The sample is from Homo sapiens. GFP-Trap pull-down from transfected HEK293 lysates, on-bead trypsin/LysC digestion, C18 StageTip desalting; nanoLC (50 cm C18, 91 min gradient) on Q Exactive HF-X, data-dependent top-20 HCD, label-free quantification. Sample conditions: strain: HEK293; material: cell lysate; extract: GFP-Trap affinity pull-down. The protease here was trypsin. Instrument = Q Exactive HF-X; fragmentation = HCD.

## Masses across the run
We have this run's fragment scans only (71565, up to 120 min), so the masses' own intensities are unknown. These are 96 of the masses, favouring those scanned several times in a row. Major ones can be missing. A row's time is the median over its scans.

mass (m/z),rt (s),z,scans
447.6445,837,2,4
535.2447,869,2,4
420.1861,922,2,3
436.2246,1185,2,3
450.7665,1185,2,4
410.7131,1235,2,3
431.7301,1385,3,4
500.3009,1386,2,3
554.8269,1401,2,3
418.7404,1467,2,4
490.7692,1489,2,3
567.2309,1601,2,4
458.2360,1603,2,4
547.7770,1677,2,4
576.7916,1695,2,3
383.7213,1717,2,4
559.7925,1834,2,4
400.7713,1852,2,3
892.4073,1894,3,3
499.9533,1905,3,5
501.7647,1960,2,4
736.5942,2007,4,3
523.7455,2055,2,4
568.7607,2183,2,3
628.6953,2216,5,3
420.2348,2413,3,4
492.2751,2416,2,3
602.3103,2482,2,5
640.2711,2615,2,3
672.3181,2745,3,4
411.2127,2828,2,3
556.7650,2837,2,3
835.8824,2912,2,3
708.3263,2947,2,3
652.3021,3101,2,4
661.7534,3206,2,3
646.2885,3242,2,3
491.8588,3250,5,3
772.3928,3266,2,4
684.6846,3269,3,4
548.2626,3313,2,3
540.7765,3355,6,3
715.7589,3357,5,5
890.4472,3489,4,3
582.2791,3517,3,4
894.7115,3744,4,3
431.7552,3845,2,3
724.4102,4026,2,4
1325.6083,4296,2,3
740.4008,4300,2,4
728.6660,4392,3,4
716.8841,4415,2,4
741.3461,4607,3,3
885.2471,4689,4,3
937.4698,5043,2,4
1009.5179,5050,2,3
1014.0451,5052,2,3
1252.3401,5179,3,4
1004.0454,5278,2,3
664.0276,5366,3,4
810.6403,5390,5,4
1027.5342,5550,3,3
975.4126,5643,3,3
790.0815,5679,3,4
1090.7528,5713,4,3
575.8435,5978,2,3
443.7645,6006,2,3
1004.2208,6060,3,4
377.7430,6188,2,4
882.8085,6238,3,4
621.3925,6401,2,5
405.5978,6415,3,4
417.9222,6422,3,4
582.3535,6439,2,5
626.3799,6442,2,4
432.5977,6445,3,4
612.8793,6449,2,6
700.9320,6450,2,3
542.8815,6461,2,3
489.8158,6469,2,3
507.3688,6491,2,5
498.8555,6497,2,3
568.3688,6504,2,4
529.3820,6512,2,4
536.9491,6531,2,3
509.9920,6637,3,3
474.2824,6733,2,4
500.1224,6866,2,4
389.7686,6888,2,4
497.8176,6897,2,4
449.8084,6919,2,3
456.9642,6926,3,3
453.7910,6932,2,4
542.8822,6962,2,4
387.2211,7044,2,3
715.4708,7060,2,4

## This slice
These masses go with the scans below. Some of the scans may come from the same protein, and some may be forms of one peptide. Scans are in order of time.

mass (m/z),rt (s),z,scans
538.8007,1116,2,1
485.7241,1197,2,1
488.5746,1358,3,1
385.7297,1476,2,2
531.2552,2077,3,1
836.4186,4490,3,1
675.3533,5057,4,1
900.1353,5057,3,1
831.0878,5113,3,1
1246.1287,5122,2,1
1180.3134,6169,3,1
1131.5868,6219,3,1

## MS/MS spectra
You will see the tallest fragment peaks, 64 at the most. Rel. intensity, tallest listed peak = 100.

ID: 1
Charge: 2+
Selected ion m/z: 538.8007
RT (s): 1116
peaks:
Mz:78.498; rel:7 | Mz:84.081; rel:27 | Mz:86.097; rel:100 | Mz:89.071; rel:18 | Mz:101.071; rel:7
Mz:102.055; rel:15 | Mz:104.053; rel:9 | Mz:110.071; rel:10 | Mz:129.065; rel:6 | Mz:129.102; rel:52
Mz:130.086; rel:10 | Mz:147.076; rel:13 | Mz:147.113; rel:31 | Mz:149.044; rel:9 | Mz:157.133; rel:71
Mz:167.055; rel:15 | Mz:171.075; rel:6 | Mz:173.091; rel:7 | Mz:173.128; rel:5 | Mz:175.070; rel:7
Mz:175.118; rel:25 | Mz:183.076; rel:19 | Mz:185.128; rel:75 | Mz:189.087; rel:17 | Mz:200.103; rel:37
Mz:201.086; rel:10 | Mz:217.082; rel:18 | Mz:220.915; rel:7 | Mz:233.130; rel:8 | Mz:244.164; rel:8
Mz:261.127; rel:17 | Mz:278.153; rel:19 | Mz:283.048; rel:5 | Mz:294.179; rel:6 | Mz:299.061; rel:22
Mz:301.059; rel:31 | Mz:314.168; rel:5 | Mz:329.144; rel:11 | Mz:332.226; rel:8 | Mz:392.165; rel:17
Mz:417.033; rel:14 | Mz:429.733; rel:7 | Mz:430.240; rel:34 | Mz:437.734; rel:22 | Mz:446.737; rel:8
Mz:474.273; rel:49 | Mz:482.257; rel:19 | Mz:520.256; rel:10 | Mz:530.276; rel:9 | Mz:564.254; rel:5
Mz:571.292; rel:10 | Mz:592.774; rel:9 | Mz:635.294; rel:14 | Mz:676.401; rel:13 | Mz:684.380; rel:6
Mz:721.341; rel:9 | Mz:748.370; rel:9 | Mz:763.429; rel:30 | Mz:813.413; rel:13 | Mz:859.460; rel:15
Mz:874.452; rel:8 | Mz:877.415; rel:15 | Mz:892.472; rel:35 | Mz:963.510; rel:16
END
Rank 1: LAESGSSLGKK
ID confidence: near certain, 99%
Peak assignments:
imm(K-NH3) 84.081
imm(L/I) 86.097
imm(E) 102.055
y1-H2O 129.102
y1-NH3 130.086
y1 147.113
a2 157.133
b2 185.128
b3 314.168
y3 332.226
y9-H2O^2 437.734
y9^2 446.737
y10^2 482.257
y7 676.401
y8 763.429
y9-H2O 874.452
y9 892.472
y10 963.510

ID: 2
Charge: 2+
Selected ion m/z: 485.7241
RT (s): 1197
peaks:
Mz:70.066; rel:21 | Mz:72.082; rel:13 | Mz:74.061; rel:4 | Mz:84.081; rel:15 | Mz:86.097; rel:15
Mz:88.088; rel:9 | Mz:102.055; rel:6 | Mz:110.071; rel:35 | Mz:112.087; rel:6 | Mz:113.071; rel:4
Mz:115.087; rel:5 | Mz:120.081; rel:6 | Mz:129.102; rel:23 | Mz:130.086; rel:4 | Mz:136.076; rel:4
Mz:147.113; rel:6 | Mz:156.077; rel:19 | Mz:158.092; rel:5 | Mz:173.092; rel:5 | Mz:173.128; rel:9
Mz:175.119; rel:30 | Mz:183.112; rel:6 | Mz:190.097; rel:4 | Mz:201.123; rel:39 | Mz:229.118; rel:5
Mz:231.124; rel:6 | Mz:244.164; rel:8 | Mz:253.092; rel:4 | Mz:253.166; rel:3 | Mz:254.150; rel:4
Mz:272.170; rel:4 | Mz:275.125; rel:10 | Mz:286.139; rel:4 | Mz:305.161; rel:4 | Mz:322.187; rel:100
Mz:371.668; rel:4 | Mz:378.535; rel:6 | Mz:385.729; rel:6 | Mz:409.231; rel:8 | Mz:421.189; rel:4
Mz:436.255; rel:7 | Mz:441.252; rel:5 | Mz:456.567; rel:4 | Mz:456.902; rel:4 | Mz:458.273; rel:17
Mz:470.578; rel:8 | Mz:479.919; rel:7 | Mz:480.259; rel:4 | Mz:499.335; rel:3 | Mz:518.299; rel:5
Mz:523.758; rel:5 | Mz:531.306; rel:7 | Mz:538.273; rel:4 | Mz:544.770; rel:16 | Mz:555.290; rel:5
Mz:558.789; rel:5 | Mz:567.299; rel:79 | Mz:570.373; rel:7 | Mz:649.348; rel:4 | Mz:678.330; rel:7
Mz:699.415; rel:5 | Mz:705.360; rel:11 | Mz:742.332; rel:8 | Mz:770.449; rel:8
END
Rank 1: DLGM[Oxidation]EPHR
ID confidence: near certain, 99%
Peak assignments:
imm(P) 70.066
imm(L/I) 86.097
imm(E) 102.055
imm(H) 110.071
imm(R-NH3) 112.087
y1-NH3 158.092
y1 175.119
a2 201.123
b2 229.118
b3 286.139
y6^2 371.668
y3 409.231
y4 538.273
y6-CH4SO 678.330
y6 742.332
Probably mixed in: VTAEAVKPR (2+), giving y2 272.170, y4 499.335, y5 570.373, y6 699.415, y7 770.449

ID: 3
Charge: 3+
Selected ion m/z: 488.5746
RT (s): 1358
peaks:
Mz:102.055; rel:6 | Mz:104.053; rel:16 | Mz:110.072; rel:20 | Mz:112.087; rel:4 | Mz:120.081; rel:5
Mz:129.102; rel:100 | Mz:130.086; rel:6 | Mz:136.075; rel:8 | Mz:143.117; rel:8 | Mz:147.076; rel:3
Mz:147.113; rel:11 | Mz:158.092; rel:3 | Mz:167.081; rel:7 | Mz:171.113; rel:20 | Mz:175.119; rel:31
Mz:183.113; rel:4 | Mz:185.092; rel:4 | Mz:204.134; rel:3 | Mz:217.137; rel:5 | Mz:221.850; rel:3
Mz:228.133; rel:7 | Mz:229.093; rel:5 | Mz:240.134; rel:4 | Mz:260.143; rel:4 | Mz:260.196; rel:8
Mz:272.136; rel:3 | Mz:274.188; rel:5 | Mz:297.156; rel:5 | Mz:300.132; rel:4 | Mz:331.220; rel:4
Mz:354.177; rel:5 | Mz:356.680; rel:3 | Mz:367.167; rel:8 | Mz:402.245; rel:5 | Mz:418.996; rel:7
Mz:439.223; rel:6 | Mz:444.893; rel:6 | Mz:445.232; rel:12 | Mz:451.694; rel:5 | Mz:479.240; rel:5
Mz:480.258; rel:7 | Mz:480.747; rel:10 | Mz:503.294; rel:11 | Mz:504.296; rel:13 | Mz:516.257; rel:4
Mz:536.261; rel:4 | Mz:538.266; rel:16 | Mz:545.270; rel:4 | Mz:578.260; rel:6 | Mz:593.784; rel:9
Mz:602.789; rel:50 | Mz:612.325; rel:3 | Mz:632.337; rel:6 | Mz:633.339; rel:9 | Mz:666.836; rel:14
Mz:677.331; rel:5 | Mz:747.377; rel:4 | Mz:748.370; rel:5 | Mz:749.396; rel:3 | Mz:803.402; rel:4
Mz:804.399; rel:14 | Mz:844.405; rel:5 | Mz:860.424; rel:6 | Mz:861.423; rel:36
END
Rank 1: MKETPLSNCERR
ID confidence: near certain, 99%
Peak assignments:
imm(E) 102.055
imm(M) 104.053
imm(R-NH3) 112.087
y1-NH3 158.092
y1 175.119
b2 260.143
y2 331.220
y7^2 439.223
y11^3 444.893
y9^2 538.266
y10-H2O^2 593.784
y10^2 602.789
y11^2 666.836

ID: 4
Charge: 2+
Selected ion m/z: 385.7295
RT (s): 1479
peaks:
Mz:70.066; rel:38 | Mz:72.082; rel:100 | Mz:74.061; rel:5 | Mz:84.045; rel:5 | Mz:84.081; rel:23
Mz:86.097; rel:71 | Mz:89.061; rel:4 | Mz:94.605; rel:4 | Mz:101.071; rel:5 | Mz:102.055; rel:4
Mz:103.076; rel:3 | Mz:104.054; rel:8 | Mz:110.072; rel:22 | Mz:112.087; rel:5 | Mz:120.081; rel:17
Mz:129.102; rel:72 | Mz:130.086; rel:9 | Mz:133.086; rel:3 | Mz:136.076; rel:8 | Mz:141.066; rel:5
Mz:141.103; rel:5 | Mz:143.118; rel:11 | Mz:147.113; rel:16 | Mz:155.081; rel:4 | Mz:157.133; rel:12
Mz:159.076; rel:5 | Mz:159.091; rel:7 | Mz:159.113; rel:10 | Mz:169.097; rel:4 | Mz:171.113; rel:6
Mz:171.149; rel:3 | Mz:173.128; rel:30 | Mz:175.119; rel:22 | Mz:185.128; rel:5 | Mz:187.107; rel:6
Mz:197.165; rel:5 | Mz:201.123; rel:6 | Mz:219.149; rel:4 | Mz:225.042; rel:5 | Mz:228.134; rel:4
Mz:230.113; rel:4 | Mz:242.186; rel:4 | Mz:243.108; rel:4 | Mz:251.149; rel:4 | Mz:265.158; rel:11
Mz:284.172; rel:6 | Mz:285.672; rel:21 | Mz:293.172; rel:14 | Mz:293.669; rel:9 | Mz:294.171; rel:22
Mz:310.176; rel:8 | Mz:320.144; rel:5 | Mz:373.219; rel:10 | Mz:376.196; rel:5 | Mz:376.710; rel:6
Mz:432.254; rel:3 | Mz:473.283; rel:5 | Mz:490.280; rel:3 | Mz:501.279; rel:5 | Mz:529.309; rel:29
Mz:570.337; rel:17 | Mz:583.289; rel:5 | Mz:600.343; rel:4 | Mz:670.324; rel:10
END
Rank 1: TVPANIR
ID confidence: likely, 70%
Close rivals: anything else (long shot, 30%)
Peak assignments:
imm(P) 70.066
imm(V) 72.082
a1 74.061
imm(L/I) 86.097
imm(R-NH3) 112.087
a2 173.128
y1 175.119
b2 201.123
y5^2 285.672
y4 473.283
y5 570.337

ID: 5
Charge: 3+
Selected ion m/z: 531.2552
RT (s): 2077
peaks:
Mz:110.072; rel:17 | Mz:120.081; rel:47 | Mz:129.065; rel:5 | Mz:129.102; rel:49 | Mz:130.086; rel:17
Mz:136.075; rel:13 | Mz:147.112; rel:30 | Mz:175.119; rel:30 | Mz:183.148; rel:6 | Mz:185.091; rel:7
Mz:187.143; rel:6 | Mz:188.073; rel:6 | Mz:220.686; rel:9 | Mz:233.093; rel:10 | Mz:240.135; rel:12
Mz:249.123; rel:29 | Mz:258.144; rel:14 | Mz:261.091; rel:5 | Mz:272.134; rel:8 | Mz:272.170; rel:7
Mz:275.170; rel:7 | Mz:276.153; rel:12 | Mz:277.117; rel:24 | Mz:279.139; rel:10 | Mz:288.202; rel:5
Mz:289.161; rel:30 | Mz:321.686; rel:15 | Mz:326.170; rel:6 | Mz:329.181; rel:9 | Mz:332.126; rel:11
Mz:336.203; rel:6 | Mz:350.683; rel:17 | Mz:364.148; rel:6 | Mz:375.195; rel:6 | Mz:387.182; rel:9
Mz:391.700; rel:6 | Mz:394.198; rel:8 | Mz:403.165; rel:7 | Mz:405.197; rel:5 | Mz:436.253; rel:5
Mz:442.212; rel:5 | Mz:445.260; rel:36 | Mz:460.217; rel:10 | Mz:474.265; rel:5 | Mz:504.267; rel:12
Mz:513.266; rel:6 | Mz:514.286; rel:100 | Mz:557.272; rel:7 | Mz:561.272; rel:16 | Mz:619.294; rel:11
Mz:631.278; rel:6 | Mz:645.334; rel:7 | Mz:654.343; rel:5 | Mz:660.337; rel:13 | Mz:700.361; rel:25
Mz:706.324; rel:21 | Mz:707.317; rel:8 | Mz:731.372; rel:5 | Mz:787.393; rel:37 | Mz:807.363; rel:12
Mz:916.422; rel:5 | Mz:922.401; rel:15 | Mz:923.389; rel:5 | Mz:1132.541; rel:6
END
Rank 1: MEKAPIDTSDVEEK
ID confidence: near certain, 99%
Peak assignments:
y1-H2O 129.102
y1-NH3 130.086
y1 147.112
a2 233.093
y2-H2O 258.144
b2 261.091
y2 276.153
b5^2 279.139
internal-PID 326.170
internal-EKA 329.181
y3-H2O 387.182
y3 405.197
b4-H2O 442.212
b4 460.217
y4 504.267
b5 557.272
y5 619.294
y6 706.324
y7 807.363
y8 922.401
y10 1132.541

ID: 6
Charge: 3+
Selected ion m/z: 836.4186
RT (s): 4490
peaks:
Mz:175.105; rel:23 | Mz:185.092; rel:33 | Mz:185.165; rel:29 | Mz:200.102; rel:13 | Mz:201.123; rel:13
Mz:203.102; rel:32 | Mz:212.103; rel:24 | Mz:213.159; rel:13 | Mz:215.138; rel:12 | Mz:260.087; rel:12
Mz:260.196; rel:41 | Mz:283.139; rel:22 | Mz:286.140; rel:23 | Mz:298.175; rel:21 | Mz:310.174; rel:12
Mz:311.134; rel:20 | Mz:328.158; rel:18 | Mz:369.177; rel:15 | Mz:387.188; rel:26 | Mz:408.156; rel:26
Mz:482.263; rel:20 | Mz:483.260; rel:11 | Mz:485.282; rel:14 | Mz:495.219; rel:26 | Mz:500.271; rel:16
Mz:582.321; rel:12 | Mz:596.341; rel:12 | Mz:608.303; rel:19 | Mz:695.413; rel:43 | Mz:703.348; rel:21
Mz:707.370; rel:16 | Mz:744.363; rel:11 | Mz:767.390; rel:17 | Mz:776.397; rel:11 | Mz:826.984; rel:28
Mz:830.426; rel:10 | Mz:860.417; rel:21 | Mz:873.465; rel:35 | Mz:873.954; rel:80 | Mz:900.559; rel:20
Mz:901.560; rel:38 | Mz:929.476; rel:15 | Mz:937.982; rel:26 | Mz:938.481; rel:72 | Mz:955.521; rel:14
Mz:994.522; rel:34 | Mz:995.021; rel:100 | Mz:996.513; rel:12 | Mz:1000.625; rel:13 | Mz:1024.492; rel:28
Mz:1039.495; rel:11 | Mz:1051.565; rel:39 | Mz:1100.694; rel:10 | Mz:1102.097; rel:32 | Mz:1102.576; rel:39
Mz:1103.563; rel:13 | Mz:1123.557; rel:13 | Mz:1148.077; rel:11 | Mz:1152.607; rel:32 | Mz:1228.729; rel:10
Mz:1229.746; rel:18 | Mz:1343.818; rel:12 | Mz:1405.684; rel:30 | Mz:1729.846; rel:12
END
Rank 1: LPQGSLVPYM[Oxidation]PNAVEQASEAVYK
ID confidence: very likely, 90%
Peak assignments:
internal-PQG 283.139
y2 310.174
internal-SEAV 387.188
internal-PYM[Oxidation] 408.156
b5 483.260
internal-PQGSLV 582.321
b6 596.341
b7 695.413
y13^2 703.348
y7 767.390
b9 955.521
y9 1024.492
y10 1123.557
y13 1405.684

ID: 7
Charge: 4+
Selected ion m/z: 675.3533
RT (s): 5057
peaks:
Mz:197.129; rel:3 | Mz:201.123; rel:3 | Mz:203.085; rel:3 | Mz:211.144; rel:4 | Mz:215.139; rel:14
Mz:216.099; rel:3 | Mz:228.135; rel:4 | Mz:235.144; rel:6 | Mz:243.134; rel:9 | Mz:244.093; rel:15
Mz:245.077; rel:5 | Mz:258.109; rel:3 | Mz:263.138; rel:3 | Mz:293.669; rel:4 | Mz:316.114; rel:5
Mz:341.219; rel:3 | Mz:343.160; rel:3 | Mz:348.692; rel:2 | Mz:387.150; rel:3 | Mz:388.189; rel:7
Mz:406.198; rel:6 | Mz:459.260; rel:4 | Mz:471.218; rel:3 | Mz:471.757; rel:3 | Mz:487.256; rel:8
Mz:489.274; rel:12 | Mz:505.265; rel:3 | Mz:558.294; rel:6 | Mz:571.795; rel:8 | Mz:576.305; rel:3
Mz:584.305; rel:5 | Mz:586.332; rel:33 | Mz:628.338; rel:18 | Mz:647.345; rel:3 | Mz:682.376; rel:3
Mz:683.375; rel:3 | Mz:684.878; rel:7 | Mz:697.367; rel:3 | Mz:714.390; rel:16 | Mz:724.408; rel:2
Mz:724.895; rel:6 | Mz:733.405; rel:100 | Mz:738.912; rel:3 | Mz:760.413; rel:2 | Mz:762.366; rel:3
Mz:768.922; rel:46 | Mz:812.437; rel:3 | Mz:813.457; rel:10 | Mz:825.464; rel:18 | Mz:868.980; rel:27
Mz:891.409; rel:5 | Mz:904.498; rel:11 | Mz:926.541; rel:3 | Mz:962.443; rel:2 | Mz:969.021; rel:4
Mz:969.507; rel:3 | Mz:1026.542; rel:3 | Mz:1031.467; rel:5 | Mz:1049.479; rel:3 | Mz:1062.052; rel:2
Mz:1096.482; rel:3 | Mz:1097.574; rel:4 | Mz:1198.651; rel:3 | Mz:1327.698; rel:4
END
Rank 1: ELYVAADEASIAPILAEAQAHFGRR
ID confidence: near certain, 99%
Peak assignments:
internal-SI 201.123
internal-PI 211.144
a2 215.139
internal-YV-CO 235.144
b2 243.134
internal-DE 245.077
internal-AAD 258.109
internal-YV 263.138
internal-ADE 316.114
internal-AADE 387.150
b3-H2O 388.189
b3 406.198
y8^2 471.757
b4-H2O 487.256
y13^3 489.274
b4 505.265
b5-H2O 558.294
y10^2 571.795
b5 576.305
y11^2 628.338
b6 647.345
y12^2 684.878
y13-NH3^2 724.895
y13^2 733.405
y14-NH3^2 760.413
b7 762.366
y14^2 768.922
y15^2 825.464
y16^2 868.980
b8 891.409
y17^2 904.498
b9 962.443
y18^2 969.021
y19^2 1026.542
b10-H2O 1031.467
b10 1049.479
y20^2 1062.052
y21^2 1097.574

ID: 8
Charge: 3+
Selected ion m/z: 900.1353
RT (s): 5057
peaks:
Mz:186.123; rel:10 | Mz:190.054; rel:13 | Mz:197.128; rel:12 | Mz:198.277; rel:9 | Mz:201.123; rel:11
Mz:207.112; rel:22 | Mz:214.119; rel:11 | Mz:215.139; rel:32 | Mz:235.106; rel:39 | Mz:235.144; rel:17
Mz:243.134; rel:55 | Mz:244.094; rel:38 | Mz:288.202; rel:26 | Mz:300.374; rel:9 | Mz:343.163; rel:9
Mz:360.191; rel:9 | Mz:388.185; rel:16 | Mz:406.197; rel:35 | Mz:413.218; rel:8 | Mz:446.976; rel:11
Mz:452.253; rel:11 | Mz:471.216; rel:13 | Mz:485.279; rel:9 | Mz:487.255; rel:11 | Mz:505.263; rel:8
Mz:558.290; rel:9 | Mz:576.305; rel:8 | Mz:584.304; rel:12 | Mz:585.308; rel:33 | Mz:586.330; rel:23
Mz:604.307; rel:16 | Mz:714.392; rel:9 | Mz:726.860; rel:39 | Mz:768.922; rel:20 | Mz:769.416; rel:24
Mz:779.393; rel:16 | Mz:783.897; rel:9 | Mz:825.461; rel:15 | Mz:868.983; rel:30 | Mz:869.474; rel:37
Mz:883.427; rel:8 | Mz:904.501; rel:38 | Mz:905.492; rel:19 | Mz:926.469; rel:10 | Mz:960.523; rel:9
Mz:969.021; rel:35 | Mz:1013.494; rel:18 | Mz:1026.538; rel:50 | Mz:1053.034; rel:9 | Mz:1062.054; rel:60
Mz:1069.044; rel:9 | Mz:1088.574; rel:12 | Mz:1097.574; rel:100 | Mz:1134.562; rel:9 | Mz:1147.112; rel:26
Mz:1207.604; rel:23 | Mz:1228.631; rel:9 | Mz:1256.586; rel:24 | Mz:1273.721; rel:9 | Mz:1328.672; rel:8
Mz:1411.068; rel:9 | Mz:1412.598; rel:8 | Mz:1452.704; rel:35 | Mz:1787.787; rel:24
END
Same neutral mass as scan 7, in a different charge state and at about the same time. The peaks in common include scan 7's y14^2, y15^2, y16^2, y17^2, y18^2, y19^2, y20^2 and y21^2.
Rank 1: ELYVAADEASIAPILAEAQAHFGRR
ID confidence: very likely, 90%
Peak assignments:
internal-SI 201.123
a2 215.139
b2 243.134
b3-H2O 388.185
b3 406.197
b4-H2O 487.255
b4 505.263
b5-H2O 558.290
b5 576.305
y14^2 768.922
y15^2 825.461
y16^2 868.983
y17^2 904.501
y18^2 969.021
y19^2 1026.538
y20^2 1062.054
y21-H2O^2 1088.574
y21^2 1097.574
y22^2 1147.112
y23^2 1228.631

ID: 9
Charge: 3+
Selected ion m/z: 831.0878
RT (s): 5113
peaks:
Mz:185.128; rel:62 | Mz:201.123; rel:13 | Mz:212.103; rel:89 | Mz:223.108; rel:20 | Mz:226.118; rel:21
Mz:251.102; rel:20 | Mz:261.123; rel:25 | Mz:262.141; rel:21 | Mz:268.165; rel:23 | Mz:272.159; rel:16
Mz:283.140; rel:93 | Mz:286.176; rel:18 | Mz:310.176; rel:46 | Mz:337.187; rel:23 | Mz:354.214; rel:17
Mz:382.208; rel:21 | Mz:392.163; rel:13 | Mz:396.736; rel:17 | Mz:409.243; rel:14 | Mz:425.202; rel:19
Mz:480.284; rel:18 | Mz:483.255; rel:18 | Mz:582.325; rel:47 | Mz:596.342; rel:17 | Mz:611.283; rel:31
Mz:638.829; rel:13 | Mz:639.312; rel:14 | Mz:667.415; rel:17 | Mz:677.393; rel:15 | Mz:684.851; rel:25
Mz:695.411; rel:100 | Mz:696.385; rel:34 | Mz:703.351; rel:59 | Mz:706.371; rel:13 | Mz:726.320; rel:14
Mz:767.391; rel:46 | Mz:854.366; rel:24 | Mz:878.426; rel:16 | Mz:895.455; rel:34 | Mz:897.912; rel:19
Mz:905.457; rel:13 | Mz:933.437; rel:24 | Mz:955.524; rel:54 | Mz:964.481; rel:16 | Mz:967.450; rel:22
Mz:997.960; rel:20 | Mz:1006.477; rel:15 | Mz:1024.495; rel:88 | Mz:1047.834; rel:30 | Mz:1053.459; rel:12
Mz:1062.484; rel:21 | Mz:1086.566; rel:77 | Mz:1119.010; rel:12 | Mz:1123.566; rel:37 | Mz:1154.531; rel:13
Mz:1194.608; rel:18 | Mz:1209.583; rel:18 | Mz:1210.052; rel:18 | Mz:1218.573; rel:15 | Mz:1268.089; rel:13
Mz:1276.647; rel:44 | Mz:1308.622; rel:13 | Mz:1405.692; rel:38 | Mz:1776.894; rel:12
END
Compared with scan 6, this peptide measures about 15.99 Da lighter. The peaks in common include scan 6's b7, b9, y2, y7, y9, y10, y13 and y13^2.
Rank 1: LPQGSLVPYMPNAVEQASEAVYK
ID confidence: near certain, 99%
Peak assignments:
internal-PQG 283.140
y2 310.176
internal-PNAV 382.208
internal-PYM 392.163
y3 409.243
y4 480.284
b5 483.255
internal-PQGSLV 582.325
b6 596.342
internal-PNAVEQ 639.312
a7 667.415
b7-H2O 677.393
b7 695.411
y13^2 703.351
y7 767.391
y8-NH3 878.426
y8 895.455
b9 955.524
y9-H2O 1006.477
y9 1024.495
b10 1086.566
y10 1123.566
y11 1194.608
y12 1308.622
y13 1405.692

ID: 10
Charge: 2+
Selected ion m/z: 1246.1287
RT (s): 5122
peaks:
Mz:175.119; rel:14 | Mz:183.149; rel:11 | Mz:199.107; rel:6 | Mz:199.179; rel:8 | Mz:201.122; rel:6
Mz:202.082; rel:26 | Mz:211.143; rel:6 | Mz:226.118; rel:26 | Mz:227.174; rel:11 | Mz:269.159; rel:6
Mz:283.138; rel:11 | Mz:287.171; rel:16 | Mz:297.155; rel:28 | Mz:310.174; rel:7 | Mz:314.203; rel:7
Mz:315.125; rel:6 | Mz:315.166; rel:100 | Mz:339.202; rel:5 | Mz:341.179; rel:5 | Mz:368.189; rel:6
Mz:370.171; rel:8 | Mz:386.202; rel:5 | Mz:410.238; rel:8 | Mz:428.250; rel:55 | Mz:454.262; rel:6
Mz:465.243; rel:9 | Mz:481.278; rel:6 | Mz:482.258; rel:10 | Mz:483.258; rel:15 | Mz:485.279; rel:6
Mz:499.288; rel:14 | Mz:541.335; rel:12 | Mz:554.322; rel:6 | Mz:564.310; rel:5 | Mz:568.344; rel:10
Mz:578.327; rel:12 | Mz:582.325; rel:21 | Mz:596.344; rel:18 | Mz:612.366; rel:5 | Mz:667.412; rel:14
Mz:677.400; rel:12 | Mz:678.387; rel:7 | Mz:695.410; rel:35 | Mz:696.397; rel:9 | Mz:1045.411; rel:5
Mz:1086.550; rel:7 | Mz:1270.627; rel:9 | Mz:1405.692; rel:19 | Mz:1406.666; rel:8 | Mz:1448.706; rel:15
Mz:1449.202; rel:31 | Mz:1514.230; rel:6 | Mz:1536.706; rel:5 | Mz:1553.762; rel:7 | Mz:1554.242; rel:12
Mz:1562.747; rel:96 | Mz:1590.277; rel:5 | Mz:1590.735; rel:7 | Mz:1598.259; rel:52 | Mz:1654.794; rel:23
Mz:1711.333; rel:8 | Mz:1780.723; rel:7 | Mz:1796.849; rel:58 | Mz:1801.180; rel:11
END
Same neutral mass as scan 9, at another charge and at about the same time. Recurring here: that scan's b5, b6, b7, b10, y2 and y13.
Rank 1: LPQGSLVPYMPNAVEQASEAVYK
ID confidence: very likely, 90%
Peak assignments:
a2 183.149
b2 211.143
internal-PQG 283.138
y2 310.174
b3 339.202
internal-PQGS 370.171
internal-QGSL 386.202
b5-H2O 465.243
b5 483.258
a6 568.344
b6-H2O 578.327
internal-PQGSLV 582.325
b6 596.344
a7 667.412
b7-H2O 677.400
b7-NH3 678.387
b7 695.410
b10 1086.550
y13 1405.692
y14 1536.706
y16 1796.849
Probably mixed in: NSLLIAPMPTASTAQILGNNESIEPYTSNIYTRR (3+), giving y1 175.119, b2 202.082, b3 315.166, b4 428.250, b5 541.335, b6 612.366

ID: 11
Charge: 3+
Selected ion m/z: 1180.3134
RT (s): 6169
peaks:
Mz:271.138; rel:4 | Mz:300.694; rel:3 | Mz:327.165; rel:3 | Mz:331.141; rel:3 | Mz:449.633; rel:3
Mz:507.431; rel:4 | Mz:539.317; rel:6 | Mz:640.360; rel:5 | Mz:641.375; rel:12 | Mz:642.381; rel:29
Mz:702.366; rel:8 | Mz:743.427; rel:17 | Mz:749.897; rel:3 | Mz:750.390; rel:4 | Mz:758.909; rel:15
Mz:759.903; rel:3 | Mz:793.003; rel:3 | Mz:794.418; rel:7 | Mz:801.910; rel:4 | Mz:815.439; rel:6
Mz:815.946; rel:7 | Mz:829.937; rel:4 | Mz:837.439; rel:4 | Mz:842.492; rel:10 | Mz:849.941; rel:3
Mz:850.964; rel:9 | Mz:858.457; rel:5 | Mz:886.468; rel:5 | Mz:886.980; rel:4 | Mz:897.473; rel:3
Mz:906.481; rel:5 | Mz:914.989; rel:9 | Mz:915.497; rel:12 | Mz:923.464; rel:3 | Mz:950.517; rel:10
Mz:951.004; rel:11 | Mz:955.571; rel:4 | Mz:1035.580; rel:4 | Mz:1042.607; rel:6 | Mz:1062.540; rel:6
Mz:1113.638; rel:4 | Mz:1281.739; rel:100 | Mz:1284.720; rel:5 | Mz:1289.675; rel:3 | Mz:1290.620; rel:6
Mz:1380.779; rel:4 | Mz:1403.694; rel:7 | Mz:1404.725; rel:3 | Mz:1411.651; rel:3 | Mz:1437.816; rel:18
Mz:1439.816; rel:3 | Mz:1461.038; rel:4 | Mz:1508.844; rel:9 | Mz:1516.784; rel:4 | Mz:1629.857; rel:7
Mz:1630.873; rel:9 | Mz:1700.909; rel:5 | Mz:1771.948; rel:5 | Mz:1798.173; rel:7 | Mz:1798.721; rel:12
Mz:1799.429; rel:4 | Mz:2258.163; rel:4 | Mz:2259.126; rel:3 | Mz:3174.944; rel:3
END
Rank 1: LLLADENGHVGGLNLLAAGAMAGVPAASLVTPADVIK
ID confidence: near certain, 99%
Peak assignments:
internal-AAGA 271.138
internal-PAAS 327.165
internal-AGAM 331.141
internal-PAASLV 539.317
y13^2 641.375
y6 642.381
b14^2 702.366
y7 743.427
b15-H2O^2 749.897
b15-NH3^2 750.390
b15^2 758.909
b16^2 815.439
b16^2 isotope 815.946
y8 842.492
b17^2 850.964
b18^2 886.468
b19-NH3^2 906.481
b19^2 914.989
b19^2 isotope 915.497
b20^2 950.517
y9 955.571
y10 1042.607
b10 1062.540
y11 1113.638
y13 1281.739
b13 1289.675
y14 1380.779
b14 1403.694
y15 1437.816
y16 1508.844
b15 1516.784
b16 1629.857
b16 isotope 1630.873
b17 1700.909
b18 1771.948
b24 2258.163

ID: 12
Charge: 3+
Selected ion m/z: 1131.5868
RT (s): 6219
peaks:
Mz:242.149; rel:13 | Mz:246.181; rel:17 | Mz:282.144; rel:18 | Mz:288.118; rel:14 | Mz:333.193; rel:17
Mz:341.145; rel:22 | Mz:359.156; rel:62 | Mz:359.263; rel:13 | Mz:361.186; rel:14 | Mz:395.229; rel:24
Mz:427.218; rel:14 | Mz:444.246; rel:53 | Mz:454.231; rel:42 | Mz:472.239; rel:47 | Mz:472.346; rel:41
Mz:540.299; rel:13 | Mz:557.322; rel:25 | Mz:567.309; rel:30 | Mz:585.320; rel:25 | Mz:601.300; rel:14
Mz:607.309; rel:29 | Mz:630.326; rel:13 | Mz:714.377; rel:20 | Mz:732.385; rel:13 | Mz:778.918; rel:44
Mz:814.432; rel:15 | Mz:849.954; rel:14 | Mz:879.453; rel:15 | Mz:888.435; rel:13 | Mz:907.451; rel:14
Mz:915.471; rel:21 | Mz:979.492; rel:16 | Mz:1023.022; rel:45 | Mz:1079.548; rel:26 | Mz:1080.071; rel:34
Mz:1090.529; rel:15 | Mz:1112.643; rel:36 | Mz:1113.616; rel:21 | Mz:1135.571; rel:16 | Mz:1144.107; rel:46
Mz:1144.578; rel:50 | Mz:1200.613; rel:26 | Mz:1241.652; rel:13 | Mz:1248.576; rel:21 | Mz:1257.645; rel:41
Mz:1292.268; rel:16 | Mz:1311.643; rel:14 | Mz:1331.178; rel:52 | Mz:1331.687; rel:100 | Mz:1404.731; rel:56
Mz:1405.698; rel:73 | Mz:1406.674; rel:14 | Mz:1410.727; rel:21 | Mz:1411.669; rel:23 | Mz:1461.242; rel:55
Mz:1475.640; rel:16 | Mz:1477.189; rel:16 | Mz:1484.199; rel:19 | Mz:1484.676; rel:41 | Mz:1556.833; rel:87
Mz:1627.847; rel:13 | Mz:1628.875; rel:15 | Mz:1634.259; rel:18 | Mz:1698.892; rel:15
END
Rank 1: ATEGILFFNLELSQMAAPAFEPGRQSDLLVK
ID confidence: near certain, 99%
Peak assignments:
y2 246.181
internal-TEG 288.118
b4-H2O 341.145
b4 359.156
y3 359.263
b5-H2O 454.231
b5 472.239
y4 472.346
a6 557.322
b6-H2O 567.309
b6 585.320
b7-H2O 714.377
b7 732.385
y14^2 778.918
y15^2 814.432
y16^2 849.954
b8 879.453
y17^2 915.471
y18^2 979.492
y19^2 1023.022
y20^2 1079.548
y10 1112.643
y21-NH3^2 1135.571
y21^2 1144.107
y22^2 1200.613
y11 1241.652
y23^2 1257.645
y24^2 1331.178
b12-NH3 1331.687
y25^2 1404.731
y26^2 1461.242
y14 1556.833
y15 1627.847
y16 1698.892

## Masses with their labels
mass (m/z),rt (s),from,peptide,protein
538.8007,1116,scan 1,LAESGSSLGKK,FLAD1
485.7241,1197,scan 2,DLGM[Oxidation]EPHR,PSMB1
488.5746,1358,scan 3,MKETPLSNCERR,EXOSC9
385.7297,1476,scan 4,TVPANIR (uncertain),"GLDC, if the peptide is right"
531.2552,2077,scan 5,MEKAPIDTSDVEEK,EXOSC9
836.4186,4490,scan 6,LPQGSLVPYM[Oxidation]PNAVEQASEAVYK,FLAD1
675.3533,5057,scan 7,ELYVAADEASIAPILAEAQAHFGRR,FLAD1
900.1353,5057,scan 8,ELYVAADEASIAPILAEAQAHFGRR,FLAD1
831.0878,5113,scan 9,LPQGSLVPYMPNAVEQASEAVYK,FLAD1
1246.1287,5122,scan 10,LPQGSLVPYMPNAVEQASEAVYK,FLAD1
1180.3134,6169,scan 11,LLLADENGHVGGLNLLAAGAMAGVPAASLVTPADVIK,SLC25A12
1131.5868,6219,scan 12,ATEGILFFNLELSQMAAPAFEPGRQSDLLVK,EXOSC9

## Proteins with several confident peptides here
- Scans 1, 6, 7, 8, 9 and 10: 3 peptides of FAD synthase (FLAD1, Q8NFF5). These scans cover residues 283-307 and 346-379 of its 587 residues.
- Scans 3, 5 and 12: 3 peptides of Exosome complex component RRP45 (EXOSC9, Q06265). These scans cover residues 1-12, 71-101 and 298-311 of its 439 residues.